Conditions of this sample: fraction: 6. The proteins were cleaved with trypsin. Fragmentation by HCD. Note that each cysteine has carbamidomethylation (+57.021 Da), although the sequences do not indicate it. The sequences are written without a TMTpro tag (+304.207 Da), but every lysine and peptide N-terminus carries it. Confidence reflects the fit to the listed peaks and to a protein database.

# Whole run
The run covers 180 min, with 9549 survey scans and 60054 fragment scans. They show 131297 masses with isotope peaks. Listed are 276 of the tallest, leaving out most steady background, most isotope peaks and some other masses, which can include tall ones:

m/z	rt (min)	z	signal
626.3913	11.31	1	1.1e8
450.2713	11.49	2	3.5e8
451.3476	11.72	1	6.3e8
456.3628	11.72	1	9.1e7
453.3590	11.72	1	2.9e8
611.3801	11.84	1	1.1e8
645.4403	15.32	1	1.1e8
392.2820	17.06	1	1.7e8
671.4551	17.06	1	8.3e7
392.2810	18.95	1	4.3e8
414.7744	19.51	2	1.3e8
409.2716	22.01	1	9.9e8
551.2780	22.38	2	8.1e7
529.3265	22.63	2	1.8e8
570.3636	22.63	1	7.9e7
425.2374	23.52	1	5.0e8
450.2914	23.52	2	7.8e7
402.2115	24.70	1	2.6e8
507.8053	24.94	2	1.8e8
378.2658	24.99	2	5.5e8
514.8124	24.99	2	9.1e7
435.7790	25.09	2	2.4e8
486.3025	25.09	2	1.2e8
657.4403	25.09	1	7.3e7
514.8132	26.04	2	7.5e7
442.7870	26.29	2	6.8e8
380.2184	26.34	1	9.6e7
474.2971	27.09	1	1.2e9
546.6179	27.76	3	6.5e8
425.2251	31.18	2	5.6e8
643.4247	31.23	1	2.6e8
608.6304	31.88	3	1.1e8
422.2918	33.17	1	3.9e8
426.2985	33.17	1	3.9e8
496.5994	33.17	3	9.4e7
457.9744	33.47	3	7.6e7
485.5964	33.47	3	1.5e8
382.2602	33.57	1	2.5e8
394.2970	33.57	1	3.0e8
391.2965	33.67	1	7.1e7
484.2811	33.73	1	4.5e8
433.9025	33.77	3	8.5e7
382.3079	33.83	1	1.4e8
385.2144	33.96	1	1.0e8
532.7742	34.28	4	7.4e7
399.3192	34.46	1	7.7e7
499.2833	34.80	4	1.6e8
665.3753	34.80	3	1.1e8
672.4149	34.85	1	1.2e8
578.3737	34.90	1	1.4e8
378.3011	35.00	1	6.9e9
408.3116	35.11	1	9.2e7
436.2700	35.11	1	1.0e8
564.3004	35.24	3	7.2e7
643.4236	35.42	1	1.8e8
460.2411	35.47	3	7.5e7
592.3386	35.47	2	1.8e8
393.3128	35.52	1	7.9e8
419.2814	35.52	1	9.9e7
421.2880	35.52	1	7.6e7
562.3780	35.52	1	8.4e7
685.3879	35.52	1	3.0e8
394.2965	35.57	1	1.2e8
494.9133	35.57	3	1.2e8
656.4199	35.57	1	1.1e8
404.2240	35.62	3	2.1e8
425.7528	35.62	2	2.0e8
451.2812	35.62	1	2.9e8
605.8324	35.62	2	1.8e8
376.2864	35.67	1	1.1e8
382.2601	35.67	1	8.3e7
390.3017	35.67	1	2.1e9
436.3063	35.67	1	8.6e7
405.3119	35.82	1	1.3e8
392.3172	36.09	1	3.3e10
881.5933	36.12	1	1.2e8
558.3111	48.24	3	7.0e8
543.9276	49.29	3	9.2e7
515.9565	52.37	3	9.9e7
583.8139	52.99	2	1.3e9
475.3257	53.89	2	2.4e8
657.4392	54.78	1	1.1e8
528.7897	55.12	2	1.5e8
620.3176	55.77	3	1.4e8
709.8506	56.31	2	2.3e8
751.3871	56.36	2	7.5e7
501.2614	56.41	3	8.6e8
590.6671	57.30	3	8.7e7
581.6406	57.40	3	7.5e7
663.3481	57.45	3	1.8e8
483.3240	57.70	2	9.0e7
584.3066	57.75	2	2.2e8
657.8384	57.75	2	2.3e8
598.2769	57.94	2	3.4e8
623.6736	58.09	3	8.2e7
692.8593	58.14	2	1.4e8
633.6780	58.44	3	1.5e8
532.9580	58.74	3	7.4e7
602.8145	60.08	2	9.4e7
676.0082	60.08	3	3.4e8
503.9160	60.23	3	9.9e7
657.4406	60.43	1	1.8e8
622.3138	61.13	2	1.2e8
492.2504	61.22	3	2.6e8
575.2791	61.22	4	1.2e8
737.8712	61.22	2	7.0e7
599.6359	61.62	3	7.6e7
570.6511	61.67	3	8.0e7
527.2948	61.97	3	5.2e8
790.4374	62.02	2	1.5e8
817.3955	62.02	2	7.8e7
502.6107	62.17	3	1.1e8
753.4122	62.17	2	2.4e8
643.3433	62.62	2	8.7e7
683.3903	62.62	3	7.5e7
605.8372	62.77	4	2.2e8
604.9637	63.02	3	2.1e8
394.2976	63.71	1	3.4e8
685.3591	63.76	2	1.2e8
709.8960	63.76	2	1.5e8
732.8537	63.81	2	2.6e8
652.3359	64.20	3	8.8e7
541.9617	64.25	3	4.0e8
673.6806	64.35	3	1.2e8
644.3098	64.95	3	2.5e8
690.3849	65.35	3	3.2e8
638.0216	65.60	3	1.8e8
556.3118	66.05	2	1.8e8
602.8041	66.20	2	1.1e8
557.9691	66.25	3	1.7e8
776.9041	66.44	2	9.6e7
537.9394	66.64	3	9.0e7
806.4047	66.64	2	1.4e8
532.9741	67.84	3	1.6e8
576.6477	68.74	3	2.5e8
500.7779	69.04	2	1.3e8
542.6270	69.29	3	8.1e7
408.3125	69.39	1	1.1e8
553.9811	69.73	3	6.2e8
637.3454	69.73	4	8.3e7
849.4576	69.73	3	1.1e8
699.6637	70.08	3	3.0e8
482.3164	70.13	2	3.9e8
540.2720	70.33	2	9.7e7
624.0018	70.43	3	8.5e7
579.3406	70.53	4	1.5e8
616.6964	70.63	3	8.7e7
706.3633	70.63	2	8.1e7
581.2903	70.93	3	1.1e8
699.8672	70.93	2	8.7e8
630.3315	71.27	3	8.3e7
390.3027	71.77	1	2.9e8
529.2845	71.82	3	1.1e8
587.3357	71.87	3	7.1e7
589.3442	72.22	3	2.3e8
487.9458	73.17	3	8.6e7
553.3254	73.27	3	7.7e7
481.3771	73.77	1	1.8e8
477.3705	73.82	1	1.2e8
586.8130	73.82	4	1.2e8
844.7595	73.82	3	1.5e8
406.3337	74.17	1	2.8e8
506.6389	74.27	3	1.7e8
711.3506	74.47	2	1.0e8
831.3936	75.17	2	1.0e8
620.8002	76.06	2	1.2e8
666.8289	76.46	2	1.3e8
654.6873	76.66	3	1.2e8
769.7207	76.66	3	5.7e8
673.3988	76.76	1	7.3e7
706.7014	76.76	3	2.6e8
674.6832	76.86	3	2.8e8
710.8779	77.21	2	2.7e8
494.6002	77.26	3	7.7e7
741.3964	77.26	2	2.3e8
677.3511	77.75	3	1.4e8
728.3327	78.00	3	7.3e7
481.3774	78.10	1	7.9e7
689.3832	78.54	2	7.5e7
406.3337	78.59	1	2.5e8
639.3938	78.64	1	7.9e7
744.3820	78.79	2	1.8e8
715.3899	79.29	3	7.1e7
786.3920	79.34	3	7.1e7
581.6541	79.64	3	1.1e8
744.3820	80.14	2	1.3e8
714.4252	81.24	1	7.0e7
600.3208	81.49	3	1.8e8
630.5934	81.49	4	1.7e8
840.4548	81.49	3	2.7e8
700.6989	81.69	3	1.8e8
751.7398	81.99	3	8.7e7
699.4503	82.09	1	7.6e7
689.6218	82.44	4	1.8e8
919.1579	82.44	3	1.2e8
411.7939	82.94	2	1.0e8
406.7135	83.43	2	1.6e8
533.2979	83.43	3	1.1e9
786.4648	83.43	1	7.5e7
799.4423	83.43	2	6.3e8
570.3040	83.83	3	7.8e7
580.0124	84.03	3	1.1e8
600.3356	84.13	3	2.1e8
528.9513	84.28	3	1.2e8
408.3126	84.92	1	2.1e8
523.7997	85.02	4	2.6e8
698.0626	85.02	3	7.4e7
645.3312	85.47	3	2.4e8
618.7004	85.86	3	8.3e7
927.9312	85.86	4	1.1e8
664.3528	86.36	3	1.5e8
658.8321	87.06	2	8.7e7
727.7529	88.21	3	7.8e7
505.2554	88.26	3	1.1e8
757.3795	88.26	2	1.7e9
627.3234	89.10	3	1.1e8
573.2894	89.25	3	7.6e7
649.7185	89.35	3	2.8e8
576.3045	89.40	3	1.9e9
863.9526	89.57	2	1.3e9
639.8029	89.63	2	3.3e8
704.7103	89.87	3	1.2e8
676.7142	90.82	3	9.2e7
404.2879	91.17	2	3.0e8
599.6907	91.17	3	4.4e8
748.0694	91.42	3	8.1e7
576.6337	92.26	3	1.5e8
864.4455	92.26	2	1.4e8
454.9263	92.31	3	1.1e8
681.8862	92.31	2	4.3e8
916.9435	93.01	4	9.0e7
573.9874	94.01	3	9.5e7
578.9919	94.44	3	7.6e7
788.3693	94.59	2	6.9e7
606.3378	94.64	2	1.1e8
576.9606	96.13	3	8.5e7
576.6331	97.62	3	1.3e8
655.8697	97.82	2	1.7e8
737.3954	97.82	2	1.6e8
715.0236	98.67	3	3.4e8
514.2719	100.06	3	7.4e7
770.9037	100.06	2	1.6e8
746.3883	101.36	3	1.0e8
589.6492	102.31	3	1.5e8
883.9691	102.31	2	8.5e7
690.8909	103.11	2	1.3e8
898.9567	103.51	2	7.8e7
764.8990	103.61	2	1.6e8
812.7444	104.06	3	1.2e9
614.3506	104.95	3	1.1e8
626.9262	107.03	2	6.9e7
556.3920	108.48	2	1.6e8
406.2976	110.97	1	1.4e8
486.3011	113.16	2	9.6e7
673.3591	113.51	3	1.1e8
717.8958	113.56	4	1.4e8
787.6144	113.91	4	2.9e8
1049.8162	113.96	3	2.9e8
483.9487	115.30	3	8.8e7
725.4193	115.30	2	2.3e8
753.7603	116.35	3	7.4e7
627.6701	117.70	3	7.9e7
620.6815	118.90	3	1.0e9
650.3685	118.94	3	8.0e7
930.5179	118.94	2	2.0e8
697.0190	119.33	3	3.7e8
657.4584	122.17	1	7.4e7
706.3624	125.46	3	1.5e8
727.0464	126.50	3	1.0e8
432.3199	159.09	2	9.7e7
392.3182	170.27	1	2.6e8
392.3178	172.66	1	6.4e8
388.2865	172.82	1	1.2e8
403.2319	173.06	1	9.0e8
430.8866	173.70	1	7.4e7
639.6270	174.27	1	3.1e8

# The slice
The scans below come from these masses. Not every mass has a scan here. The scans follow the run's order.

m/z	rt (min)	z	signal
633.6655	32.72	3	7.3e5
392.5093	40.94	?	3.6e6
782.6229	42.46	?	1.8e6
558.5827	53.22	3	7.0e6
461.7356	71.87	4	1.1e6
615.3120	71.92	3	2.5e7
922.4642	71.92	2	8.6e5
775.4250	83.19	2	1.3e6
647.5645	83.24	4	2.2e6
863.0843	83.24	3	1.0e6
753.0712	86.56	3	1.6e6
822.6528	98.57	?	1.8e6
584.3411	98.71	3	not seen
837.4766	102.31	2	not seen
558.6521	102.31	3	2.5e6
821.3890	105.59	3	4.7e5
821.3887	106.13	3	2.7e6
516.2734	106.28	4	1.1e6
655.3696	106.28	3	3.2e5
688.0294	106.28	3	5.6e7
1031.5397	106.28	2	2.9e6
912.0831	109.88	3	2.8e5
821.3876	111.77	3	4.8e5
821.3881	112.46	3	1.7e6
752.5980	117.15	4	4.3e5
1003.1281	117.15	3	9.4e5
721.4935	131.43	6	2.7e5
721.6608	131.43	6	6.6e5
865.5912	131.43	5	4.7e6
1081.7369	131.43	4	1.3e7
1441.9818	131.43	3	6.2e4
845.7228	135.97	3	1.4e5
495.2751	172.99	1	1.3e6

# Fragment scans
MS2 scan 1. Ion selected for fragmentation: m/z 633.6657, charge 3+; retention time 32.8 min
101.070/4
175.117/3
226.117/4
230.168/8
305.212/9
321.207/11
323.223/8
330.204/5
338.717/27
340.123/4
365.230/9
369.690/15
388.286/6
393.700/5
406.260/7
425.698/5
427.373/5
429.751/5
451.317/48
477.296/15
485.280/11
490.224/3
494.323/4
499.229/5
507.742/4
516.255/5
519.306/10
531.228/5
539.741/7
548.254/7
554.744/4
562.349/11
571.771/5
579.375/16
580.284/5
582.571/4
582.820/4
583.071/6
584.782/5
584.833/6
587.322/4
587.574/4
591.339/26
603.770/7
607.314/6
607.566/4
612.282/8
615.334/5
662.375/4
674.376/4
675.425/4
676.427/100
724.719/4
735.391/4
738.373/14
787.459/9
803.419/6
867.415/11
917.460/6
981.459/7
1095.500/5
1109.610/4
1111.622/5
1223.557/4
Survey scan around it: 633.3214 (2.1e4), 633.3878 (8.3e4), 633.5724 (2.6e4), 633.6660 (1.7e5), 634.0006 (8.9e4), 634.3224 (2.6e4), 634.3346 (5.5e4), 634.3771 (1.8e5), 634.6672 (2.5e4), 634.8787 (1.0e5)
Hits:
#1 TANM[+15.9949]ENNQPQK - 99%
Assigned peaks: 451.317 = y1; 579.375 = y2; 676.427 = y3; 338.717 = y3++; 406.260 = b1; 477.296 = b2; 591.339 = b3; 738.373 = b4; 867.415 = b5; 981.459 = b6; 1095.500 = b7; 1223.557 = b8; 562.349 = y2-NH3; 330.204 = y3-NH3++; 787.459 = y4-NH3; 674.376 = b4-CH4SO; 803.419 = b5-CH4SO; 917.460 = b6-CH4SO; 226.117 = internal QP; 101.070 = imm. Q; 305.212 = cleaved tag

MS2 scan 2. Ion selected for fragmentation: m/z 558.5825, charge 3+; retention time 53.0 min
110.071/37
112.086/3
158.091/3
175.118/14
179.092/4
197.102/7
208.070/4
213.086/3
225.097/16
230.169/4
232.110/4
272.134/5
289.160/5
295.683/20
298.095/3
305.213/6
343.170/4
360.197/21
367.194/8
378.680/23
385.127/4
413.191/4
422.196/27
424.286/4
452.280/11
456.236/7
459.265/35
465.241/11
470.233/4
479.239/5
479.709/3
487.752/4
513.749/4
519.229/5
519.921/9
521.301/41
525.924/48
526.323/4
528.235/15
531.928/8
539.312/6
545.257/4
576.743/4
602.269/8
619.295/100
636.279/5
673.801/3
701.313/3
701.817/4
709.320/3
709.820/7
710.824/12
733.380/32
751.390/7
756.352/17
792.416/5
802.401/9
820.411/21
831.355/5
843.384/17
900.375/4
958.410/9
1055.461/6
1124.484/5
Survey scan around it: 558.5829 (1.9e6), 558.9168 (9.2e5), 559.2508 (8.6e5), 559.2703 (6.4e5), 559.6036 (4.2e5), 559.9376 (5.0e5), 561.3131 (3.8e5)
Hits:
#1 FS[+79.9663]PDSHCVANR - 99%
Assigned peaks: 175.118 = y1; 289.160 = y2; 360.197 = y3; 459.265 = y4; 619.295 = y5; 756.352 = y6; 378.680 = y6++; 843.384 = y7; 422.196 = y7++; 958.410 = y8; 479.709 = y8++; 452.280 = b1; 831.355 = b4; 158.091 = y1-NH3; 272.134 = y2-NH3; 343.170 = y3-NH3; 602.269 = y5-NH3; 413.191 = y7-H2O++; 1124.484 = y10-H3PO4; 521.301 = b2-H3PO4; 733.380 = b4-H3PO4; 820.411 = b5-H3PO4; 900.375 = b5-H2O; 479.239 = b6-H3PO4++; 424.286 = a1; 525.924 = precursor-H3PO4+++; 197.102 = internal SH-CO; 213.086 = internal PD; 225.097 = internal SH; 298.095 = internal HC; 385.127 = internal SHC; 110.071 = imm. H; 112.086 = imm. R-NH3; 305.213 = cleaved tag

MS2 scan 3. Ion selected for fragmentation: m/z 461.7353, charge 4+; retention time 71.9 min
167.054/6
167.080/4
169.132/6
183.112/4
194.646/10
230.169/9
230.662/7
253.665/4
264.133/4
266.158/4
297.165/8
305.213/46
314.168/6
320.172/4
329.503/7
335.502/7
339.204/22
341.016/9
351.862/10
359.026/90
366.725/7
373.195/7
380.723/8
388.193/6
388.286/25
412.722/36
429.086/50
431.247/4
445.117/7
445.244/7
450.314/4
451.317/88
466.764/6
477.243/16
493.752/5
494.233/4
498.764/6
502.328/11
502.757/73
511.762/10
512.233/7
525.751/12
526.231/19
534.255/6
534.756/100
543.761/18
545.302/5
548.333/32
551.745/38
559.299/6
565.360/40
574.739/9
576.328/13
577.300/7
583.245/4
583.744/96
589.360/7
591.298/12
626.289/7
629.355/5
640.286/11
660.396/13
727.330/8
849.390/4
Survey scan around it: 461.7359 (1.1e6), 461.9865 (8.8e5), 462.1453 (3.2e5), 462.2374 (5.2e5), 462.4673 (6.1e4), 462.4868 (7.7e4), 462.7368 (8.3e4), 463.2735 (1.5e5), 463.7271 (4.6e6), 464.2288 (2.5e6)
Hits:
#1 RFS[+79.9663]M[+15.9949]EDLNK - 98%
Assigned peaks: 451.317 = y1; 565.360 = y2; 388.193 = b3++; 526.231 = b5++; 583.744 = b6++; 640.286 = b7++; 548.333 = y2-NH3; 339.204 = b3-H3PO4++; 412.722 = b4-H3PO4++; 477.243 = b5-H3PO4++; 534.756 = b6-H3PO4++; 574.739 = b6-H2O++; 591.298 = b7-H3PO4++; 305.213 = cleaved tag

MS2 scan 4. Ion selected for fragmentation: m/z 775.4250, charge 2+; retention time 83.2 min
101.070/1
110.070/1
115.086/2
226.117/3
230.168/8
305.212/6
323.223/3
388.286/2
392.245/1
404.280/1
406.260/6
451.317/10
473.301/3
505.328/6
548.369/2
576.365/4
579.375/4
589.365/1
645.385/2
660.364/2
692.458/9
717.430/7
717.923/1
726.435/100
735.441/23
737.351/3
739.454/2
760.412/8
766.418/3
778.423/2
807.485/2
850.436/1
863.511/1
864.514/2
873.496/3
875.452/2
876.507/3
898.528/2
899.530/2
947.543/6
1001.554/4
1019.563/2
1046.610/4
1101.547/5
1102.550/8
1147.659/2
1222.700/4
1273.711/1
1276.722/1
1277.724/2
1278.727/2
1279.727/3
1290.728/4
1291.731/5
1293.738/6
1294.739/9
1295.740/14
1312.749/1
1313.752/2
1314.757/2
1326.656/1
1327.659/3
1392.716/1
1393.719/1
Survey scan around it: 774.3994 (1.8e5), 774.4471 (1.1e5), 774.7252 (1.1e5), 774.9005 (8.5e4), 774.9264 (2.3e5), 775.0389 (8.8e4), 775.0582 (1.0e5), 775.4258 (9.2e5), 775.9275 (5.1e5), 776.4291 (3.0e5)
Hits:
#1 TVAS[+79.9663]DLQK - 99%
Assigned peaks: 451.317 = y1; 579.375 = y2; 692.458 = y3; 807.485 = y4; 406.260 = b1; 505.328 = b2; 576.365 = b3; 876.507 = y5-H3PO4; 947.543 = y6-H3PO4; 1046.610 = y7-H3PO4; 645.385 = b4-H3PO4; 760.412 = b5-H3PO4; 873.496 = b6-H3PO4; 1001.554 = b7-H3PO4; 548.369 = a3; 726.435 = precursor-H3PO4++; 766.418 = precursor-H2O++; 101.070 = imm. Q; 305.212 = cleaved tag

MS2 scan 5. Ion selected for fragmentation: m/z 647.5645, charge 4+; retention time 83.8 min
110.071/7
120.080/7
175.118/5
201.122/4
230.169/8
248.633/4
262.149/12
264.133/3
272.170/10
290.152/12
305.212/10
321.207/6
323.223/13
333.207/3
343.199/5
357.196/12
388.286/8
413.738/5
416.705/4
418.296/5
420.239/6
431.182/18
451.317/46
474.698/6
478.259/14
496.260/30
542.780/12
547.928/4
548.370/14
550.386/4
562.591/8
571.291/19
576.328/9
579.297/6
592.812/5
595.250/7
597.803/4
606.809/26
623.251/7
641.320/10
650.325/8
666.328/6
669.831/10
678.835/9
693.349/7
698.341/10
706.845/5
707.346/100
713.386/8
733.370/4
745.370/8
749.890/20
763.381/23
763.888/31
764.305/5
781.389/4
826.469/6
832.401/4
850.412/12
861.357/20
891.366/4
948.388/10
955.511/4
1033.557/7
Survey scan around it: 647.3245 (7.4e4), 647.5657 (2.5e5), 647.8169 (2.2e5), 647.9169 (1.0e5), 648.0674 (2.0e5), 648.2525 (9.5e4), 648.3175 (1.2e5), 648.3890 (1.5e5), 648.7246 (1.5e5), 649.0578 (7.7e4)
Hits:
#1 DVGHLEEGASGGLLSPST[+79.9663]PHSR - 98%
Assigned peaks: 175.118 = y1; 262.149 = y2; 496.260 = y4; 248.633 = y4++; 764.305 = y6; 861.357 = y7; 431.182 = y7++; 948.388 = y8; 474.698 = y8++; 420.239 = b1; 576.328 = b3; 713.386 = b4; 357.196 = b4++; 826.469 = b5; 413.738 = b5++; 955.511 = b6; 478.259 = b6++; 542.780 = b7++; 571.291 = b8++; 606.809 = b9++; 650.325 = b10++; 678.835 = b11++; 707.346 = b12++; 763.888 = b13++; 579.297 = y5-H3PO4; 290.152 = y5-H3PO4++; 666.328 = y6-H3PO4; 763.381 = y7-H3PO4; 850.412 = y8-H3PO4; 832.401 = y17-H3PO4++; 597.803 = b9-H2O++; 641.320 = b10-H2O++; 669.831 = b11-H2O++; 698.341 = b12-H2O++; 201.122 = internal LS; 110.071 = imm. H; 305.212 = cleaved tag

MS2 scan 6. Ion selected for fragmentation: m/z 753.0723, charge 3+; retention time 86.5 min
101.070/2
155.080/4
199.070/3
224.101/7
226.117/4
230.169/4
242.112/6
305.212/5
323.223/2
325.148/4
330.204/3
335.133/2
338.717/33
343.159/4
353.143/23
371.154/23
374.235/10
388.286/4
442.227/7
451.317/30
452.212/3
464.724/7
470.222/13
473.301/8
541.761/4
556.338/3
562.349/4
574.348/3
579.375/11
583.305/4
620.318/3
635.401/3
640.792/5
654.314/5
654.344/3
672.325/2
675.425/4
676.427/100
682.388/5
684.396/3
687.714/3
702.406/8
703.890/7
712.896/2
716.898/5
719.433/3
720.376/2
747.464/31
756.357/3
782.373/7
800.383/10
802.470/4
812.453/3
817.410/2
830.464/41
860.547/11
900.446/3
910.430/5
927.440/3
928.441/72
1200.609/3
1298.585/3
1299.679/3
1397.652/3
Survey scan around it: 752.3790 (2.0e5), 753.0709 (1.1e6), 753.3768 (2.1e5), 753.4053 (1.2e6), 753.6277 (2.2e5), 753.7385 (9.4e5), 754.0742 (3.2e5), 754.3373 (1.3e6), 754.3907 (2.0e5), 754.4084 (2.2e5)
Hits:
#1 S[+79.9663]VTQQPGSEVIAPQK - 90%
Assigned peaks: 451.317 = y1; 579.375 = y2; 676.427 = y3; 338.717 = y3++; 747.464 = y4; 374.235 = y4++; 860.547 = y5; 672.325 = b3; 800.383 = b4; 928.441 = b5; 1298.585 = b9; 1397.652 = b10; 562.349 = y2-NH3; 330.204 = y3-NH3++; 473.301 = b2-H3PO4; 574.348 = b3-H3PO4; 654.314 = b3-H2O; 702.406 = b4-H3PO4; 782.373 = b4-H2O; 830.464 = b5-H3PO4; 910.430 = b5-H2O; 1200.609 = b9-H3PO4; 1299.679 = b10-H3PO4; 900.446 = a5; 155.080 = internal PG; 224.101 = internal PGS-H2O; 226.117 = internal QP; 242.112 = internal PGS; 371.154 = internal PGSE; 470.222 = internal PGSEV; 583.305 = internal PGSEVI; 101.070 = imm. Q; 305.212 = cleaved tag

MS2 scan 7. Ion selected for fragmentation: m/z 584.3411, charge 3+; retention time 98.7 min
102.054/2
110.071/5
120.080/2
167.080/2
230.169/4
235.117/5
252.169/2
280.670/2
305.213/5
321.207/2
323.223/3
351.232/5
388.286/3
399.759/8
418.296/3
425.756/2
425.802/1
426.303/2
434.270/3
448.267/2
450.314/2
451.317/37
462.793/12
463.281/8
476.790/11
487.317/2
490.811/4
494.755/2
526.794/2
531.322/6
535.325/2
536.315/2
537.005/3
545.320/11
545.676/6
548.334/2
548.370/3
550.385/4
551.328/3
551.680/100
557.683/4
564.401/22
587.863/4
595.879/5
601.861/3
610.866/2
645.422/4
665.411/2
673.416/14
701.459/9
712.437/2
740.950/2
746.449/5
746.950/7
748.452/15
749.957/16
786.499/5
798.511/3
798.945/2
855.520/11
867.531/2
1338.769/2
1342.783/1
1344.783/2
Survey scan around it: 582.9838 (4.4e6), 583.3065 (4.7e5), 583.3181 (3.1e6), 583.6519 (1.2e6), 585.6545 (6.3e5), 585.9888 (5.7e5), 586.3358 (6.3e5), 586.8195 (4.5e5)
Hits:
#1 GTPLIS[+79.9663]PHIK - 99%
Assigned peaks: 451.317 = y1; 564.401 = y2; 701.459 = y3; 351.232 = y3++; 798.511 = y4; 399.759 = y4++; 463.281 = b2; 673.416 = b4; 786.499 = b5; 867.531 = y5-H3PO4; 434.270 = y5-H3PO4++; 490.811 = y6-H3PO4++; 595.879 = y8-H3PO4++; 855.520 = b6-H3PO4; 545.320 = b8-H3PO4++; 601.861 = b9-H3PO4++; 645.422 = a4; 551.680 = precursor-H3PO4+++; 235.117 = internal PH; 110.071 = imm. H; 305.213 = cleaved tag

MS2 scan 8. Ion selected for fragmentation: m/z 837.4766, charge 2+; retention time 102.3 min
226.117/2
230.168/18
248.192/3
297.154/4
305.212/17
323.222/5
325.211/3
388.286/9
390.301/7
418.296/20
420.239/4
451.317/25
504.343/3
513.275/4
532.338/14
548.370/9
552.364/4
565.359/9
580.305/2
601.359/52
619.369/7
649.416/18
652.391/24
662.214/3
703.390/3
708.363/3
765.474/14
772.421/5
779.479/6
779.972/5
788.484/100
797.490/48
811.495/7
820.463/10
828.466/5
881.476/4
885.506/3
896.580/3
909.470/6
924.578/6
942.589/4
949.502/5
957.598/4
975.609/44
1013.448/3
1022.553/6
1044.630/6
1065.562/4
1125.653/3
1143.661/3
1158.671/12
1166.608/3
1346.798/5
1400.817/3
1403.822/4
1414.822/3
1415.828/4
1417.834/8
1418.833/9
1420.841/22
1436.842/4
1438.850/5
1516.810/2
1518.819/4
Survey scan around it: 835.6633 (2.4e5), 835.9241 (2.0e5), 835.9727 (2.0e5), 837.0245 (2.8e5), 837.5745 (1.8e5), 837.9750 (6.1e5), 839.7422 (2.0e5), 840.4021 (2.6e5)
Hits:
#1 LNS[+79.9663]PLLSNK - 99%
Assigned peaks: 451.317 = y1; 565.359 = y2; 652.391 = y3; 765.474 = y4; 975.609 = y6; 418.296 = b1; 532.338 = b2; 909.470 = b5; 1022.553 = b6; 957.598 = y6-H2O; 1044.630 = y7-H3PO4; 1158.671 = y8-H3PO4; 601.359 = b3-H3PO4; 811.495 = b5-H3PO4; 924.578 = b6-H3PO4; 1125.653 = b8-H3PO4; 390.301 = a1; 504.343 = a2; 881.476 = a5; 788.484 = precursor-H3PO4++; 828.466 = precursor-H2O++; 305.212 = cleaved tag

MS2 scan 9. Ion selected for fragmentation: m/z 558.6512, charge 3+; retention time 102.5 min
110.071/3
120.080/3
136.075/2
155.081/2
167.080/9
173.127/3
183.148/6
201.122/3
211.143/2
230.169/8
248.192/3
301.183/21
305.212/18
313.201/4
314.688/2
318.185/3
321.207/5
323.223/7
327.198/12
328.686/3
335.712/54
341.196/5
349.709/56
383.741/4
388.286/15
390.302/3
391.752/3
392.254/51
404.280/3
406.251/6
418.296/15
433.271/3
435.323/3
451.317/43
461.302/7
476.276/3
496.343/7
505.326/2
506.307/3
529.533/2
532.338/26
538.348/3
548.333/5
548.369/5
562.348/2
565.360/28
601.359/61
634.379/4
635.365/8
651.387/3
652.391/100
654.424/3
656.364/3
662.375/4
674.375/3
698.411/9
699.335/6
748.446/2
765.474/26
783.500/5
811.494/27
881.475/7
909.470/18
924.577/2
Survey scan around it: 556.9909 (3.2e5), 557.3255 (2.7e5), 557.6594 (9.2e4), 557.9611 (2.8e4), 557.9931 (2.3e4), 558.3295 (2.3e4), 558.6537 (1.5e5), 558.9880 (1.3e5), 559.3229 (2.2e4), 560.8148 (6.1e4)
Same neutral mass as scan 8, at another charge and at about the same time. Shared peaks include scan 8's b1, b2, b5, y1, y2, y3 and y4.
Hits:
#1 LNS[+79.9663]PLLSNK - 99%
Assigned peaks: 451.317 = y1; 565.360 = y2; 652.391 = y3; 765.474 = y4; 418.296 = b1; 532.338 = b2; 699.335 = b3; 909.470 = b5; 548.333 = y2-NH3; 634.379 = y3-H2O; 635.365 = y3-NH3; 318.185 = y3-NH3++; 748.446 = y4-NH3; 601.359 = b3-H3PO4; 698.411 = b4-H3PO4; 811.494 = b5-H3PO4; 924.577 = b6-H3PO4; 390.302 = a1; 881.475 = a5; 173.127 = internal LS-CO; 183.148 = internal PL-CO; 201.122 = internal LS; 211.143 = internal PL; 305.212 = cleaved tag

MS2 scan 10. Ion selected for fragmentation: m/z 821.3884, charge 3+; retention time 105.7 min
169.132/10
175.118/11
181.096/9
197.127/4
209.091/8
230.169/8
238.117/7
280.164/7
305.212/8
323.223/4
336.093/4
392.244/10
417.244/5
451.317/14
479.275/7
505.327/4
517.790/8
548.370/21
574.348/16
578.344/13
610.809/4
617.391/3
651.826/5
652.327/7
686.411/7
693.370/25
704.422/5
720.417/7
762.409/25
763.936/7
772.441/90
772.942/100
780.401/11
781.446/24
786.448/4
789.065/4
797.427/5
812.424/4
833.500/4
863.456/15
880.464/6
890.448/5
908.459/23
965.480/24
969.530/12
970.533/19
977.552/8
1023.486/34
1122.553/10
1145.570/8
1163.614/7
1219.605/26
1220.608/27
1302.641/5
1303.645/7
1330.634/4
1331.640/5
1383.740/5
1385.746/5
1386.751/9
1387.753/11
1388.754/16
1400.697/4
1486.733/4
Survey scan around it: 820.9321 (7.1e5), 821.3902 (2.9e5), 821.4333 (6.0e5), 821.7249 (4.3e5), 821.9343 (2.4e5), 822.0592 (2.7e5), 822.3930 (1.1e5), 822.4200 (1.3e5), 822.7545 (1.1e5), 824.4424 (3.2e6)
Hits:
#1 SSVDSQGPT[+79.9663]PVCTPTFLER - 99%
Assigned peaks: 175.118 = y1; 417.244 = y3; 762.409 = y6; 863.456 = y7; 1023.486 = y8; 1122.553 = y9; 1219.605 = y10; 392.244 = b1; 479.275 = b2; 578.344 = b3; 693.370 = b4; 780.401 = b5; 908.459 = b6; 965.480 = b7; 1302.641 = y11-H3PO4; 651.826 = y11-H3PO4++; 890.448 = b6-H2O; 1145.570 = b9-H3PO4; 880.464 = a6; 336.093 = internal GPT[+79.9663]; 305.212 = cleaved tag; 652.327 = y11-H3PO4++ M+1; 1220.608 = y10 M+1; 1303.645 = y11-H3PO4 M+1

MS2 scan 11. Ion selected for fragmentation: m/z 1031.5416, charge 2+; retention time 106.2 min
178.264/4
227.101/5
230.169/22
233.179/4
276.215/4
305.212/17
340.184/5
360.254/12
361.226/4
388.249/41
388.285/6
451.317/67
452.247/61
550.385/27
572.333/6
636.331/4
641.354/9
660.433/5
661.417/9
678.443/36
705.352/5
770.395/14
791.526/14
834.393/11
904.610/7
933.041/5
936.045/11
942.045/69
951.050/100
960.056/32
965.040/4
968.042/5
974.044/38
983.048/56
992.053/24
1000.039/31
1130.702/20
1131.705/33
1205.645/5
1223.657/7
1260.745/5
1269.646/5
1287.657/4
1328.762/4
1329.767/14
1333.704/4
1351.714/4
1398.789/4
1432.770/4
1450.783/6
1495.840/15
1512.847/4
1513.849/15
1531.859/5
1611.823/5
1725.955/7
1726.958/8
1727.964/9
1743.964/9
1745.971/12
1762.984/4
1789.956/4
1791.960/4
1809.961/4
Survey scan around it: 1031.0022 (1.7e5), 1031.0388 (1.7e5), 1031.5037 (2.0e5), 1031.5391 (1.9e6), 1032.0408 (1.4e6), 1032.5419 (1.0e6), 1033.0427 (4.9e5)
Hits:
#1 M[+15.9949]PSS[+79.9663]EPELIQVK - 98%
Assigned peaks: 451.317 = y1; 550.385 = y2; 678.443 = y3; 791.526 = y4; 904.610 = y5; 1130.702 = y7; 452.247 = b1; 636.331 = b3; 660.433 = y3-H2O; 661.417 = y3-NH3; 1328.762 = y9-H3PO4; 1512.847 = y11-H3PO4; 572.333 = b3-CH4SO; 705.352 = b4-H3PO4; 834.393 = b5-H3PO4; 340.184 = internal PEL; 305.212 = cleaved tag

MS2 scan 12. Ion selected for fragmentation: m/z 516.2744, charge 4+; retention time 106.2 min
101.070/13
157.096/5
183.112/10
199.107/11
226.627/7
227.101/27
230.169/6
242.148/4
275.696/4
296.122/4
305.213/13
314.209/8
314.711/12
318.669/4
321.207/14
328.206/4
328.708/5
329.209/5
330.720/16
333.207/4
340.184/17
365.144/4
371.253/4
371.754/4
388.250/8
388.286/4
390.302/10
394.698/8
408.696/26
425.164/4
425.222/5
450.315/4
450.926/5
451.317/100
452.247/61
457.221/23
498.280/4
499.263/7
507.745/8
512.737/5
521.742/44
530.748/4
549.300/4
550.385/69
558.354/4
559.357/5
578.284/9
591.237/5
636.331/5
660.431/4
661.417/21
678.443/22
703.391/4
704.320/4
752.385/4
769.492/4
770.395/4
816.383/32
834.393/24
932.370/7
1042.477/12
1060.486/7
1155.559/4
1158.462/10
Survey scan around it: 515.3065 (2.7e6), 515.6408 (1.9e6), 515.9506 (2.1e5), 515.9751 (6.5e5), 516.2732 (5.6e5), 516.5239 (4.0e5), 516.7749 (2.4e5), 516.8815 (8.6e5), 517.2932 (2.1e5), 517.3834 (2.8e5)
Same neutral mass as scan 11, in a different charge state and at about the same time. The peaks in common include that scan's b1, b3, y1, y2 and y3.
Hits:
#1 M[+15.9949]PSS[+79.9663]EPELIQVK - 95%
Assigned peaks: 451.317 = y1; 550.385 = y2; 275.696 = y2++; 678.443 = y3; 452.247 = b1; 549.300 = b2; 636.331 = b3; 932.370 = b5; 1158.462 = b7; 660.431 = y3-H2O; 661.417 = y3-NH3; 834.393 = b5-H3PO4; 1060.486 = b7-H3PO4; 199.107 = internal EP-CO; 227.101 = internal EP; 242.148 = internal IQ; 340.184 = internal PEL; 101.070 = imm. Q; 305.213 = cleaved tag

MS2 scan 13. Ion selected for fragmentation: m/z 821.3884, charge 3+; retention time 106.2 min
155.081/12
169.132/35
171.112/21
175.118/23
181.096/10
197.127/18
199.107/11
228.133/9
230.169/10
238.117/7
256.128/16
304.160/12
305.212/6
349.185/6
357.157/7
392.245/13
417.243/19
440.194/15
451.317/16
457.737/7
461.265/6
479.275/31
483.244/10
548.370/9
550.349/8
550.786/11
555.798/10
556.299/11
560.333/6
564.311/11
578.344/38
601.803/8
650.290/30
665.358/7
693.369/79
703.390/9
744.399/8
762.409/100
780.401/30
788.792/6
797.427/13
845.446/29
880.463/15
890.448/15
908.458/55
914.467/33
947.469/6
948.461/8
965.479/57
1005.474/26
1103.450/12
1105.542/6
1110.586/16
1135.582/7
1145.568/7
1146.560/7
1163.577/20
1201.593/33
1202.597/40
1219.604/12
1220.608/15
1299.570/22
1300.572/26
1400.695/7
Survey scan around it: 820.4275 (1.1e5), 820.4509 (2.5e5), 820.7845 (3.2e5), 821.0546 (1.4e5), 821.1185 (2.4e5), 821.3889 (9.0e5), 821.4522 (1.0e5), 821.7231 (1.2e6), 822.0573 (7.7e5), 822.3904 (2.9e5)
Same precursor as scan 10. A modification may sit on another residue here, which would move the fragments between the two sites. Shared peaks include that scan's b3, b4, b5, b6, b7, y1, y3 and y6.
Hits:
#1 SSVDSQGPTPVCT[+79.9663]PTFLER - 99%
Assigned peaks: 175.118 = y1; 304.160 = y2; 417.243 = y3; 564.311 = y4; 665.358 = y5; 762.409 = y6; 1103.450 = y8; 1299.570 = y10; 650.290 = y10++; 392.245 = b1; 479.275 = b2; 578.344 = b3; 693.369 = b4; 780.401 = b5; 908.458 = b6; 965.479 = b7; 1163.577 = b9; 744.399 = y6-H2O; 845.446 = y7-H3PO4; 1005.474 = y8-H3PO4; 1201.593 = y10-H3PO4; 461.265 = b2-H2O; 560.333 = b3-H2O; 890.448 = b6-H2O; 947.469 = b7-H2O; 948.461 = b7-NH3; 1145.568 = b9-H2O; 1146.560 = b9-NH3; 550.349 = a3; 880.463 = a6; 1135.582 = a9; 155.081 = internal GP; 169.132 = internal PV-CO; 171.112 = internal PT-CO; 181.096 = internal PT-H2O; 197.127 = internal PV; 199.107 = internal PT; 238.117 = internal GPT-H2O; 256.128 = internal GPT; 357.157 = internal PVC; 305.212 = cleaved tag; 1202.597 = y10-H3PO4 M+1; 1300.572 = y10 M+1

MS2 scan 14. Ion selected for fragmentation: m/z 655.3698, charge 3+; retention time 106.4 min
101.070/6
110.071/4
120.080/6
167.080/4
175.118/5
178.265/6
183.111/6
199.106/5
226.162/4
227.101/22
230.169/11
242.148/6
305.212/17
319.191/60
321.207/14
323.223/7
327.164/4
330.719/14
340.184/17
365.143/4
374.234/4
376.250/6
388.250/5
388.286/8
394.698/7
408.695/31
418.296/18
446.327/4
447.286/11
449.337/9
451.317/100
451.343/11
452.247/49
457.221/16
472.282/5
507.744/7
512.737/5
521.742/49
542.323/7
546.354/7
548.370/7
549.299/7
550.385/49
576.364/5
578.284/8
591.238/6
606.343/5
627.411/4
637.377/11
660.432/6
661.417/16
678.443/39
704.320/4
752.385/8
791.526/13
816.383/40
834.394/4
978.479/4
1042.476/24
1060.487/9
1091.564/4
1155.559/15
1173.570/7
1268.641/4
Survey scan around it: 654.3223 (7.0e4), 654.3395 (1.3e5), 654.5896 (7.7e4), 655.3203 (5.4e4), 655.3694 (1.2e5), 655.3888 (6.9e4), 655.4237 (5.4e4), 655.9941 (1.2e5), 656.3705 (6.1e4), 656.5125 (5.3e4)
Hits:
#1 M[+15.9949]PS[-18.0106]SEPELIQVK - 45%
#2 M[+15.9949]PSS[-18.0106]EPELIQVK - 45%
The peaks do not settle the modification site.
Assigned peaks, assuming the first: 451.317 = y1; 226.162 = y1++; 550.385 = y2; 678.443 = y3; 791.526 = y4; 452.247 = b1; 549.299 = b2; 834.394 = b5; 1060.487 = b7; 1173.570 = b8; 660.432 = y3-H2O; 661.417 = y3-NH3; 816.383 = b5-H2O; 1042.476 = b7-H2O; 1155.559 = b8-H2O; 1268.641 = b9-H2O; 167.080 = internal PS[-18.0106]; 199.106 = internal EP-CO; 227.101 = internal EP; 242.148 = internal IQ; 340.184 = internal PEL; 101.070 = imm. Q; 305.212 = cleaved tag

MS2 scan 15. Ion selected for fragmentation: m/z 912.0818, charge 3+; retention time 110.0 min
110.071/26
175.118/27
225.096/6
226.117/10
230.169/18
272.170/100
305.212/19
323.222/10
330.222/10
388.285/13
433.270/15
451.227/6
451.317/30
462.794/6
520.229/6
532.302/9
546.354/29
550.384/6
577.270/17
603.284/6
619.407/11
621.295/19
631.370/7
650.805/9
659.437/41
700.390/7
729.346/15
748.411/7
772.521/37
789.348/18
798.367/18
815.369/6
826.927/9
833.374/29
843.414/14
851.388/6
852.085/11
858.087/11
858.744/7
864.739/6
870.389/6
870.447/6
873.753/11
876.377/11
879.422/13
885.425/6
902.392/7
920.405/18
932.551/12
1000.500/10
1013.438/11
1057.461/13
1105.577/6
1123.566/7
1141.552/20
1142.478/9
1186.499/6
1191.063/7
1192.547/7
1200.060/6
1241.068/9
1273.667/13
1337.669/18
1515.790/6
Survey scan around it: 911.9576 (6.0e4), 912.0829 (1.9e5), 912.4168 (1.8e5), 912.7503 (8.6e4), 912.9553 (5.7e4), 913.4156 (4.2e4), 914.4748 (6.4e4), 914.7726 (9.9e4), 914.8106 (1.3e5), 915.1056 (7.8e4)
Hits:
#1 QIILCM[+15.9949]EELEHSPDTS[+79.9663]FER - 65%
#2 QIILCM[+15.9949]EELEHSPDT[+79.9663]SFER - 25%
#3 QIILCM[+15.9949]EELEHS[+79.9663]PDTSFER - 10%
The peaks do not settle the modification site.
Assigned peaks, assuming the first: 175.118 = y1; 451.227 = y3; 226.117 = y3++; 433.270 = b1; 546.354 = b2; 659.437 = b3; 772.521 = b4; 932.551 = b5; 1337.669 = b8; 621.295 = y5-H3PO4; 833.374 = y7-H3PO4; 920.405 = y8-H3PO4; 1057.461 = y9-H3PO4; 1186.499 = y10-H3PO4; 1142.478 = y18-H2O++; 1273.667 = b8-CH4SO; 1515.790 = b10-CH4SO; 879.422 = precursor-H3PO4+++; 110.071 = imm. H; 305.212 = cleaved tag

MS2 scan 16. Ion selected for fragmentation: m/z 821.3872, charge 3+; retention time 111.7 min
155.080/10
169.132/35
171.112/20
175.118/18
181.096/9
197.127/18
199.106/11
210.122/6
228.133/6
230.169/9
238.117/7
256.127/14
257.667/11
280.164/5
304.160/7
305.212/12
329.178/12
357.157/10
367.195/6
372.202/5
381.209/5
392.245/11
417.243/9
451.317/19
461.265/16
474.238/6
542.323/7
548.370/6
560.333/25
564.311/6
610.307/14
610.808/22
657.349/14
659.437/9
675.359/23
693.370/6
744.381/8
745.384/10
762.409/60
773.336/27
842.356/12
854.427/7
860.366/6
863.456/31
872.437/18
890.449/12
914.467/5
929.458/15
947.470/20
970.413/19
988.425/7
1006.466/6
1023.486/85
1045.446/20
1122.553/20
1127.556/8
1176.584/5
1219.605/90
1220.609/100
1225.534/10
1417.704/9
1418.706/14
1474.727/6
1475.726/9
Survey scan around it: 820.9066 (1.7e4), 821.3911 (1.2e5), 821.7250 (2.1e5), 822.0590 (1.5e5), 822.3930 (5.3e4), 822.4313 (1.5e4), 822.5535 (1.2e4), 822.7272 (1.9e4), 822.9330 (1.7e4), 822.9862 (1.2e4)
The same precursor as scan 10, but 6 min later. A modification may sit on another residue here, which would move the fragments between the two sites. Shared peaks include that scan's b1, y1, y3, y6, y7, y8, y9 and y10.
Hits:
#1 SS[+79.9663]VDSQGPTPVCTPTFLER - 98%
Assigned peaks: 175.118 = y1; 304.160 = y2; 417.243 = y3; 564.311 = y4; 762.409 = y6; 863.456 = y7; 1023.486 = y8; 1122.553 = y9; 1219.605 = y10; 610.307 = y10++; 1417.704 = y12; 1474.727 = y13; 392.245 = b1; 773.336 = b4; 860.366 = b5; 988.425 = b6; 1045.446 = b7; 745.384 = y6-NH3; 1006.466 = y8-NH3; 461.265 = b2-H3PO4; 560.333 = b3-H3PO4; 675.359 = b4-H3PO4; 842.356 = b5-H2O; 890.449 = b6-H3PO4; 970.413 = b6-H2O; 947.470 = b7-H3PO4; 1225.534 = b9-H2O; 155.080 = internal GP; 169.132 = internal PV-CO; 171.112 = internal PT-CO; 181.096 = internal PT-H2O; 197.127 = internal PV; 199.106 = internal PT; 238.117 = internal GPT-H2O; 256.127 = internal GPT; 357.157 = internal PVC; 305.212 = cleaved tag; 1220.609 = y10 M+1; 1418.706 = y12 M+1; 1475.726 = y13 M+1

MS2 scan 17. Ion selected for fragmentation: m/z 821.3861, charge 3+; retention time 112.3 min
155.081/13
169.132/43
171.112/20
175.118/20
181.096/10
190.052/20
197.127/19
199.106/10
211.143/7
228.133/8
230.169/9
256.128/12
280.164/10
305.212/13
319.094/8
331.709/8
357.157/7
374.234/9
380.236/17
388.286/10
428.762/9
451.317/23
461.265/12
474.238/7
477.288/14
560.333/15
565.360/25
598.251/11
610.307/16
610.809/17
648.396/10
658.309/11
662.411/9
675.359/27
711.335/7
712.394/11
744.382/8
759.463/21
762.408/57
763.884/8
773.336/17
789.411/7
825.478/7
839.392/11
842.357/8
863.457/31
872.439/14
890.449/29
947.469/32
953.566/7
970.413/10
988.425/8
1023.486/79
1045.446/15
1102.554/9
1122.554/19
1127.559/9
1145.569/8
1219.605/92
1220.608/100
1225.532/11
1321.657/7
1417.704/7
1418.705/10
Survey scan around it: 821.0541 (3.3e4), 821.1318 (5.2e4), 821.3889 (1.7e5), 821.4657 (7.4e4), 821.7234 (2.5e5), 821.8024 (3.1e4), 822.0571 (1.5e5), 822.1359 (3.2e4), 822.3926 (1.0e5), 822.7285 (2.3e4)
Same precursor as scan 16. A modification may sit on another residue here, which would move the fragments between the two sites. The peaks in common include that scan's y1, y6, y7, y8, y9, y10, y10++ and y12.
Hits:
#1 S[+79.9663]SVDSQGPTPVCTPTFLER - 65%
#2 SS[+79.9663]VDSQGPTPVCTPTFLER - 30%
The peaks do not settle the modification site.
Assigned peaks, assuming the first: 175.118 = y1; 762.408 = y6; 863.457 = y7; 1023.486 = y8; 1122.554 = y9; 1219.605 = y10; 610.307 = y10++; 1417.704 = y12; 658.309 = b3; 773.336 = b4; 988.425 = b6; 1045.446 = b7; 461.265 = b2-H3PO4; 560.333 = b3-H3PO4; 675.359 = b4-H3PO4; 842.357 = b5-H2O; 890.449 = b6-H3PO4; 970.413 = b6-H2O; 947.469 = b7-H3PO4; 1145.569 = b9-H3PO4; 1225.532 = b9-H2O; 155.081 = internal GP; 169.132 = internal PV-CO; 171.112 = internal PT-CO; 181.096 = internal PT-H2O; 197.127 = internal PV; 199.106 = internal PT; 256.128 = internal GPT; 357.157 = internal PVC; 305.212 = cleaved tag; 610.809 = y10++ M+1; 1220.608 = y10 M+1; 1418.705 = y12 M+1

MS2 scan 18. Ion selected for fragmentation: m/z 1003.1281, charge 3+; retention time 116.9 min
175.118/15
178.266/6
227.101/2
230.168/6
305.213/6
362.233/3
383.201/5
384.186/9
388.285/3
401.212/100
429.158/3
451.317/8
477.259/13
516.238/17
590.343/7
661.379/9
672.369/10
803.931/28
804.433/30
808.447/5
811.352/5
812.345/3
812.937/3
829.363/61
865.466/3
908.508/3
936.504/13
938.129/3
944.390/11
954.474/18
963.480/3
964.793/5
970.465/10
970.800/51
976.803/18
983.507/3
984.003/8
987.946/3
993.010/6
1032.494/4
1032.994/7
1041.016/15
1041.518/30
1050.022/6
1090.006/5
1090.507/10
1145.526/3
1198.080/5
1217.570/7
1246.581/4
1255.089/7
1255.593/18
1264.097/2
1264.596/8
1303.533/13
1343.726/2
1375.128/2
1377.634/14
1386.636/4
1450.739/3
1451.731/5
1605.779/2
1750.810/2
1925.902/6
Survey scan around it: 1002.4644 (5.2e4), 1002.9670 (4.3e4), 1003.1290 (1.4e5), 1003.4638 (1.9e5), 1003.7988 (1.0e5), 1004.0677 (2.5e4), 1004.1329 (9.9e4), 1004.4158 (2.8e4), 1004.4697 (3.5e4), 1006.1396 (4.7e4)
Hits:
#1 GDLAFGAPGPRPPS[+79.9663]PFDDPTDDPER - 98%
Assigned peaks: 175.118 = y1; 401.212 = y3; 516.238 = y4; 829.363 = y7; 944.390 = y8; 1303.533 = y11; 362.233 = b1; 477.259 = b2; 590.343 = b3; 661.379 = b4; 808.447 = b5; 865.466 = b6; 936.504 = b7; 1343.726 = b11; 672.369 = b11++; 1032.494 = b17++; 1090.006 = b18++; 383.201 = y3-H2O; 384.186 = y3-NH3; 811.352 = y7-H2O; 803.931 = b14-H3PO4++; 983.507 = b17-H3PO4++; 1041.016 = b18-H3PO4++; 1255.089 = b22-H3PO4++; 908.508 = a7; 970.465 = precursor-H3PO4+++; 227.101 = internal PE; 429.158 = internal DDPT; 305.213 = cleaved tag; 804.433 = b14-H3PO4++ M+1; 1032.994 = b17++ M+1; 1041.518 = b18-H3PO4++ M+1; 1090.507 = b18++ M+1; 1255.593 = b22-H3PO4++ M+1

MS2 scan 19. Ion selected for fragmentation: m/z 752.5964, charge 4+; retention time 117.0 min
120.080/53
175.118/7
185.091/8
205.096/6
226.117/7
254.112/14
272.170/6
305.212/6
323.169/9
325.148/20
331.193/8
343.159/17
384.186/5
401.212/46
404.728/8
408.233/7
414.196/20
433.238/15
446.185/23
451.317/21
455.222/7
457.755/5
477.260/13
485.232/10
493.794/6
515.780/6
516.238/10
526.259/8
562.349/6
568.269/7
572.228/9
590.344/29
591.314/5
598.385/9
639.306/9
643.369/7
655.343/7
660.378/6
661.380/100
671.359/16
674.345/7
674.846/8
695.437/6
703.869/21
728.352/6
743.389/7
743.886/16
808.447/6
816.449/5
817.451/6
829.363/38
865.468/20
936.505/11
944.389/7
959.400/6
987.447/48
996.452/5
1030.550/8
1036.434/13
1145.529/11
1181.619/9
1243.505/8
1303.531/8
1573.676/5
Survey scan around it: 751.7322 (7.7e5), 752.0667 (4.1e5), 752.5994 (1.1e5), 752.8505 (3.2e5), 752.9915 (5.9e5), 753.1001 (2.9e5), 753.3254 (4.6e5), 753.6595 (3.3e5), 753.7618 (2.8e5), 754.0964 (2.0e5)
Same neutral mass as scan 18, in a different charge state and at about the same time. Shared peaks include that scan's b6, b7, y1, y3, y4, y7, y8 and y11.
Hits:
#1 GDLAFGAPGPRPPS[+79.9663]PFDDPTDDPER - 90%
Assigned peaks: 175.118 = y1; 401.212 = y3; 516.238 = y4; 829.363 = y7; 944.389 = y8; 1303.531 = y11; 959.400 = y16++; 1036.434 = y18++; 477.260 = b2; 590.344 = b3; 661.380 = b4; 808.447 = b5; 865.468 = b6; 936.505 = b7; 384.186 = y3-NH3; 987.447 = y18-H3PO4++; 643.369 = b4-H2O; 562.349 = a3; 205.096 = internal FG; 226.117 = internal GAP; 323.169 = internal APGP; 408.233 = internal PGPR; 572.228 = internal PFDDP; 120.080 = imm. F; 305.212 = cleaved tag

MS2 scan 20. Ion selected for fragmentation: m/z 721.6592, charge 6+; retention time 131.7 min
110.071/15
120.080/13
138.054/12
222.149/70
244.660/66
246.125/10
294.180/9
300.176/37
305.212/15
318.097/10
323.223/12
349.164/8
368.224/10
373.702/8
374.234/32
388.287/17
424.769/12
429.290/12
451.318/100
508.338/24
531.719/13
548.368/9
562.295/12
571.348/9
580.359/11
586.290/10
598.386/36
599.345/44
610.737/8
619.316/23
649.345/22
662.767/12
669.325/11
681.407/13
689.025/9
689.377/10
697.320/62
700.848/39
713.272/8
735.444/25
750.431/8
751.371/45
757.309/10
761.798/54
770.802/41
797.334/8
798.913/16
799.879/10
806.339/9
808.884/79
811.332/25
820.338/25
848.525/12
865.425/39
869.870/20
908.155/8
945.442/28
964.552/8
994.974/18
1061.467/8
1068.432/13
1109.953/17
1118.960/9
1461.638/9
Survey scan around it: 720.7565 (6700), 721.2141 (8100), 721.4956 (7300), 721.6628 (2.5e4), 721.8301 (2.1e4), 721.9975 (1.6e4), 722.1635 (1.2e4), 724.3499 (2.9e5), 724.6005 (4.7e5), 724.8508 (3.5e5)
Hits:
#1 S[+79.9663]PQPPVEEEDEHFDDTVVCLDTYNCDLHFK with an M+1 precursor - 99%
Assigned peaks: 451.318 = y1; 598.386 = y2; 735.444 = y3; 368.224 = y3++; 848.525 = y4; 424.769 = y4++; 562.295 = y6++; 619.316 = y7++; 700.848 = y8++; 751.371 = y9++; 808.884 = y10++; 865.425 = y11++; 945.442 = y12++; 994.974 = y13++; 697.320 = b3; 1068.432 = b15++; 1118.960 = b16++; 799.879 = y10-H2O++; 599.345 = b3-H3PO4; 1109.953 = b16-H2O++; 669.325 = a3; 294.180 = internal PPV; 110.071 = imm. H; 120.080 = imm. F; 305.212 = cleaved tag

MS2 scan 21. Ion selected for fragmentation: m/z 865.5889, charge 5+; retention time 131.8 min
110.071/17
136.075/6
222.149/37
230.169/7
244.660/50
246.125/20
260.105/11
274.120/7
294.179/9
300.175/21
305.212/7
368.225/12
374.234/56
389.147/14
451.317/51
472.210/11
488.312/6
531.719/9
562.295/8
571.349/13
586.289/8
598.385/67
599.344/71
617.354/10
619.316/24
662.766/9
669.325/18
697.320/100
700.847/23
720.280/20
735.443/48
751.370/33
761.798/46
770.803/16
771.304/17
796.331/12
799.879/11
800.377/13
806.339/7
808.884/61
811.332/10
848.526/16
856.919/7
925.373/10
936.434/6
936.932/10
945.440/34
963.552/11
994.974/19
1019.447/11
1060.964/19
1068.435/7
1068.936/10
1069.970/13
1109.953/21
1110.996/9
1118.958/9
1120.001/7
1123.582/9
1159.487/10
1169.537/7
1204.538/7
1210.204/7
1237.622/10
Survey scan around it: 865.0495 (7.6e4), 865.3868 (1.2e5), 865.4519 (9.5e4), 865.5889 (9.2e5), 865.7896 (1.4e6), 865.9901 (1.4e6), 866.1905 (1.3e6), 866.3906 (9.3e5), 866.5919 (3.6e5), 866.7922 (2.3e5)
Hits:
#1 S[+79.9663]PQPPVEEEDEHFDDTVVCLDTYNCDLHFK - 99%
Assigned peaks: 451.317 = y1; 598.385 = y2; 735.443 = y3; 368.225 = y3++; 848.526 = y4; 963.552 = y5; 1123.582 = y6; 562.295 = y6++; 1237.622 = y7; 619.316 = y7++; 700.847 = y8++; 751.370 = y9++; 808.884 = y10++; 945.440 = y12++; 994.974 = y13++; 472.210 = b1; 697.320 = b3; 1068.435 = b15++; 1118.958 = b16++; 799.879 = y10-H2O++; 800.377 = y10-NH3++; 856.919 = y11-NH3++; 936.434 = y12-H2O++; 936.932 = y12-NH3++; 599.344 = b3-H3PO4; 1019.447 = b15-H3PO4++; 1069.970 = b16-H3PO4++; 1109.953 = b16-H2O++; 1159.487 = b17-H2O++; 669.325 = a3; 246.125 = internal CL-CO; 260.105 = internal VC; 274.120 = internal CL; 294.179 = internal PPV; 389.147 = internal CLD; 110.071 = imm. H; 136.075 = imm. Y; 305.212 = cleaved tag; 1068.936 = b15++ M+1

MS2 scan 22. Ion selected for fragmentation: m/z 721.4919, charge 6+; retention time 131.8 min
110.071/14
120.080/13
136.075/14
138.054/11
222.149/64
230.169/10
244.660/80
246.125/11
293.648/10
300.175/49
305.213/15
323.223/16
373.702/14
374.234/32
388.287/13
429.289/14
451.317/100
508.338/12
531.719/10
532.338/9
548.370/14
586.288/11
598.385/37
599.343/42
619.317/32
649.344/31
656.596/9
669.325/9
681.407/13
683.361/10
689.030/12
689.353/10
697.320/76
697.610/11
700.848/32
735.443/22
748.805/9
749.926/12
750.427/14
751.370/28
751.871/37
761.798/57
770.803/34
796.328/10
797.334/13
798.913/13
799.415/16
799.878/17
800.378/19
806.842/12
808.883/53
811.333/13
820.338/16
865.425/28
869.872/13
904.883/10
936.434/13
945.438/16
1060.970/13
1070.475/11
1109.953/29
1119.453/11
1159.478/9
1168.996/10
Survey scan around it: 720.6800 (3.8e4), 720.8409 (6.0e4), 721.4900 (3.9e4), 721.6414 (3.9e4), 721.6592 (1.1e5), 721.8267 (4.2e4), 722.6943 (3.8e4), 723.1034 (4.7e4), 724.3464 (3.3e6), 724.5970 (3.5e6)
The same neutral mass as scan 21, at another charge and at about the same time. Shared peaks include that scan's y1, y2, y3, y7++, y8++, y9++, y10++ and y12++.
Hits:
#1 S[+79.9663]PQPPVEEEDEHFDDTVVCLDTYNCDLHFK - 90%
Assigned peaks: 451.317 = y1; 598.385 = y2; 735.443 = y3; 619.317 = y7++; 700.848 = y8++; 751.370 = y9++; 808.883 = y10++; 865.425 = y11++; 945.438 = y12++; 697.320 = b3; 799.878 = y10-H2O++; 800.378 = y10-NH3++; 936.434 = y12-H2O++; 599.343 = b3-H3PO4; 1109.953 = b16-H2O++; 1159.478 = b17-H2O++; 669.325 = a3; 110.071 = imm. H; 120.080 = imm. F; 136.075 = imm. Y; 305.213 = cleaved tag; 751.871 = y9++ M+1

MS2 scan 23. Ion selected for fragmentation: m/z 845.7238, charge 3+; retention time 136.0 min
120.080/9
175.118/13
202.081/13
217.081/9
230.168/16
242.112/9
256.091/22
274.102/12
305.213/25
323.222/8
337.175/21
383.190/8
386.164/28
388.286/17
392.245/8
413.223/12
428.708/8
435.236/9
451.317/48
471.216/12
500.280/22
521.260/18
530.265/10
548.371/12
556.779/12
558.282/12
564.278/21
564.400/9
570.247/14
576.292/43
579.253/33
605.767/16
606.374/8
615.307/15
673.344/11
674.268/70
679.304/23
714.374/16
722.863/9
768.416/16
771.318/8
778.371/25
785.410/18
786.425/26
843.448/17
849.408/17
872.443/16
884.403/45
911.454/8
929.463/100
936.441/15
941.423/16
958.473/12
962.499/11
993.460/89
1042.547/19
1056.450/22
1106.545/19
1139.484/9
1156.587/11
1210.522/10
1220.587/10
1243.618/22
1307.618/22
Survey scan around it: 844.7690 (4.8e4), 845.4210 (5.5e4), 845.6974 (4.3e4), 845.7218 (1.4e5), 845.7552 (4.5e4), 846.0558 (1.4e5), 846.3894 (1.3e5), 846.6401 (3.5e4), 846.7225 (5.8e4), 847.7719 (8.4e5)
Hits:
#1 SS[+79.9663]DPLGDTASNLGSAVDELM[+15.9949]R - 98%
Assigned peaks: 175.118 = y1; 435.236 = y3; 564.278 = y4; 679.304 = y5; 778.371 = y6; 849.408 = y7; 936.441 = y8; 993.460 = y9; 1106.545 = y10; 1220.587 = y11; 1307.618 = y12; 392.245 = b1; 674.268 = b3; 771.318 = b4; 884.403 = b5; 941.423 = b6; 1056.450 = b7; 500.280 = y4-CH4SO; 615.307 = y5-CH4SO; 714.374 = y6-CH4SO; 785.410 = y7-CH4SO; 872.443 = y8-CH4SO; 929.463 = y9-CH4SO; 1042.547 = y10-CH4SO; 1156.587 = y11-CH4SO; 1243.618 = y12-CH4SO; 576.292 = b3-H3PO4; 673.344 = b4-H3PO4; 786.425 = b5-H3PO4; 843.448 = b6-H3PO4; 958.473 = b7-H3PO4; 1139.484 = b8-H2O; 1210.522 = b9-H2O; 202.081 = internal SN; 217.081 = internal DT; 256.091 = internal GDT-H2O; 274.102 = internal GDT; 383.190 = internal DPLG; 305.213 = cleaved tag

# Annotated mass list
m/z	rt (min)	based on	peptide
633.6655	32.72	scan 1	TANM[+15.9949]ENNQPQK
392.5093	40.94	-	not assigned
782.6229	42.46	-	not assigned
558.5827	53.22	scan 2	FS[+79.9663]PDSHCVANR
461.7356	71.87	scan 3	RFS[+79.9663]M[+15.9949]EDLNK
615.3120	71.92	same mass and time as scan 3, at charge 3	RFS[+79.9663]M[+15.9949]EDLNK
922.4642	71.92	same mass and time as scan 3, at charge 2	RFS[+79.9663]M[+15.9949]EDLNK
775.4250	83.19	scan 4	TVAS[+79.9663]DLQK
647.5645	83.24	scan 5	DVGHLEEGASGGLLSPST[+79.9663]PHSR
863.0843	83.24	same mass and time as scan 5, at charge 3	DVGHLEEGASGGLLSPST[+79.9663]PHSR
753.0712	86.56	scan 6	S[+79.9663]VTQQPGSEVIAPQK
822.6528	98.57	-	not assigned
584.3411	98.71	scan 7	GTPLIS[+79.9663]PHIK
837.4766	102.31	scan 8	LNS[+79.9663]PLLSNK
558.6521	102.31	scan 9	LNS[+79.9663]PLLSNK
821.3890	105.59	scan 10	SSVDSQGPT[+79.9663]PVCTPTFLER
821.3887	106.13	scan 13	SSVDSQGPTPVCT[+79.9663]PTFLER
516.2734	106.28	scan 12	M[+15.9949]PSS[+79.9663]EPELIQVK
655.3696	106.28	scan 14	M[+15.9949]PS[-18.0106]SEPELIQVK (site uncertain)
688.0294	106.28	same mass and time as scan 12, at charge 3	M[+15.9949]PSS[+79.9663]EPELIQVK
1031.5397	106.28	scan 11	M[+15.9949]PSS[+79.9663]EPELIQVK
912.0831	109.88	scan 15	QIILCM[+15.9949]EELEHSPDTS[+79.9663]FER (site uncertain)
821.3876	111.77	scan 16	SS[+79.9663]VDSQGPTPVCTPTFLER
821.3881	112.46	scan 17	S[+79.9663]SVDSQGPTPVCTPTFLER (site uncertain)
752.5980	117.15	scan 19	GDLAFGAPGPRPPS[+79.9663]PFDDPTDDPER
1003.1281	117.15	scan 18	GDLAFGAPGPRPPS[+79.9663]PFDDPTDDPER
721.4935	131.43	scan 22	S[+79.9663]PQPPVEEEDEHFDDTVVCLDTYNCDLHFK
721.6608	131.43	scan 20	S[+79.9663]PQPPVEEEDEHFDDTVVCLDTYNCDLHFK with an M+1 precursor
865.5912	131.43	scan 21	S[+79.9663]PQPPVEEEDEHFDDTVVCLDTYNCDLHFK
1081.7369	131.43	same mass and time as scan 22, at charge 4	S[+79.9663]PQPPVEEEDEHFDDTVVCLDTYNCDLHFK
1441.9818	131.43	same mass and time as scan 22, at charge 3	S[+79.9663]PQPPVEEEDEHFDDTVVCLDTYNCDLHFK
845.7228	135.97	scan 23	SS[+79.9663]DPLGDTASNLGSAVDELM[+15.9949]R
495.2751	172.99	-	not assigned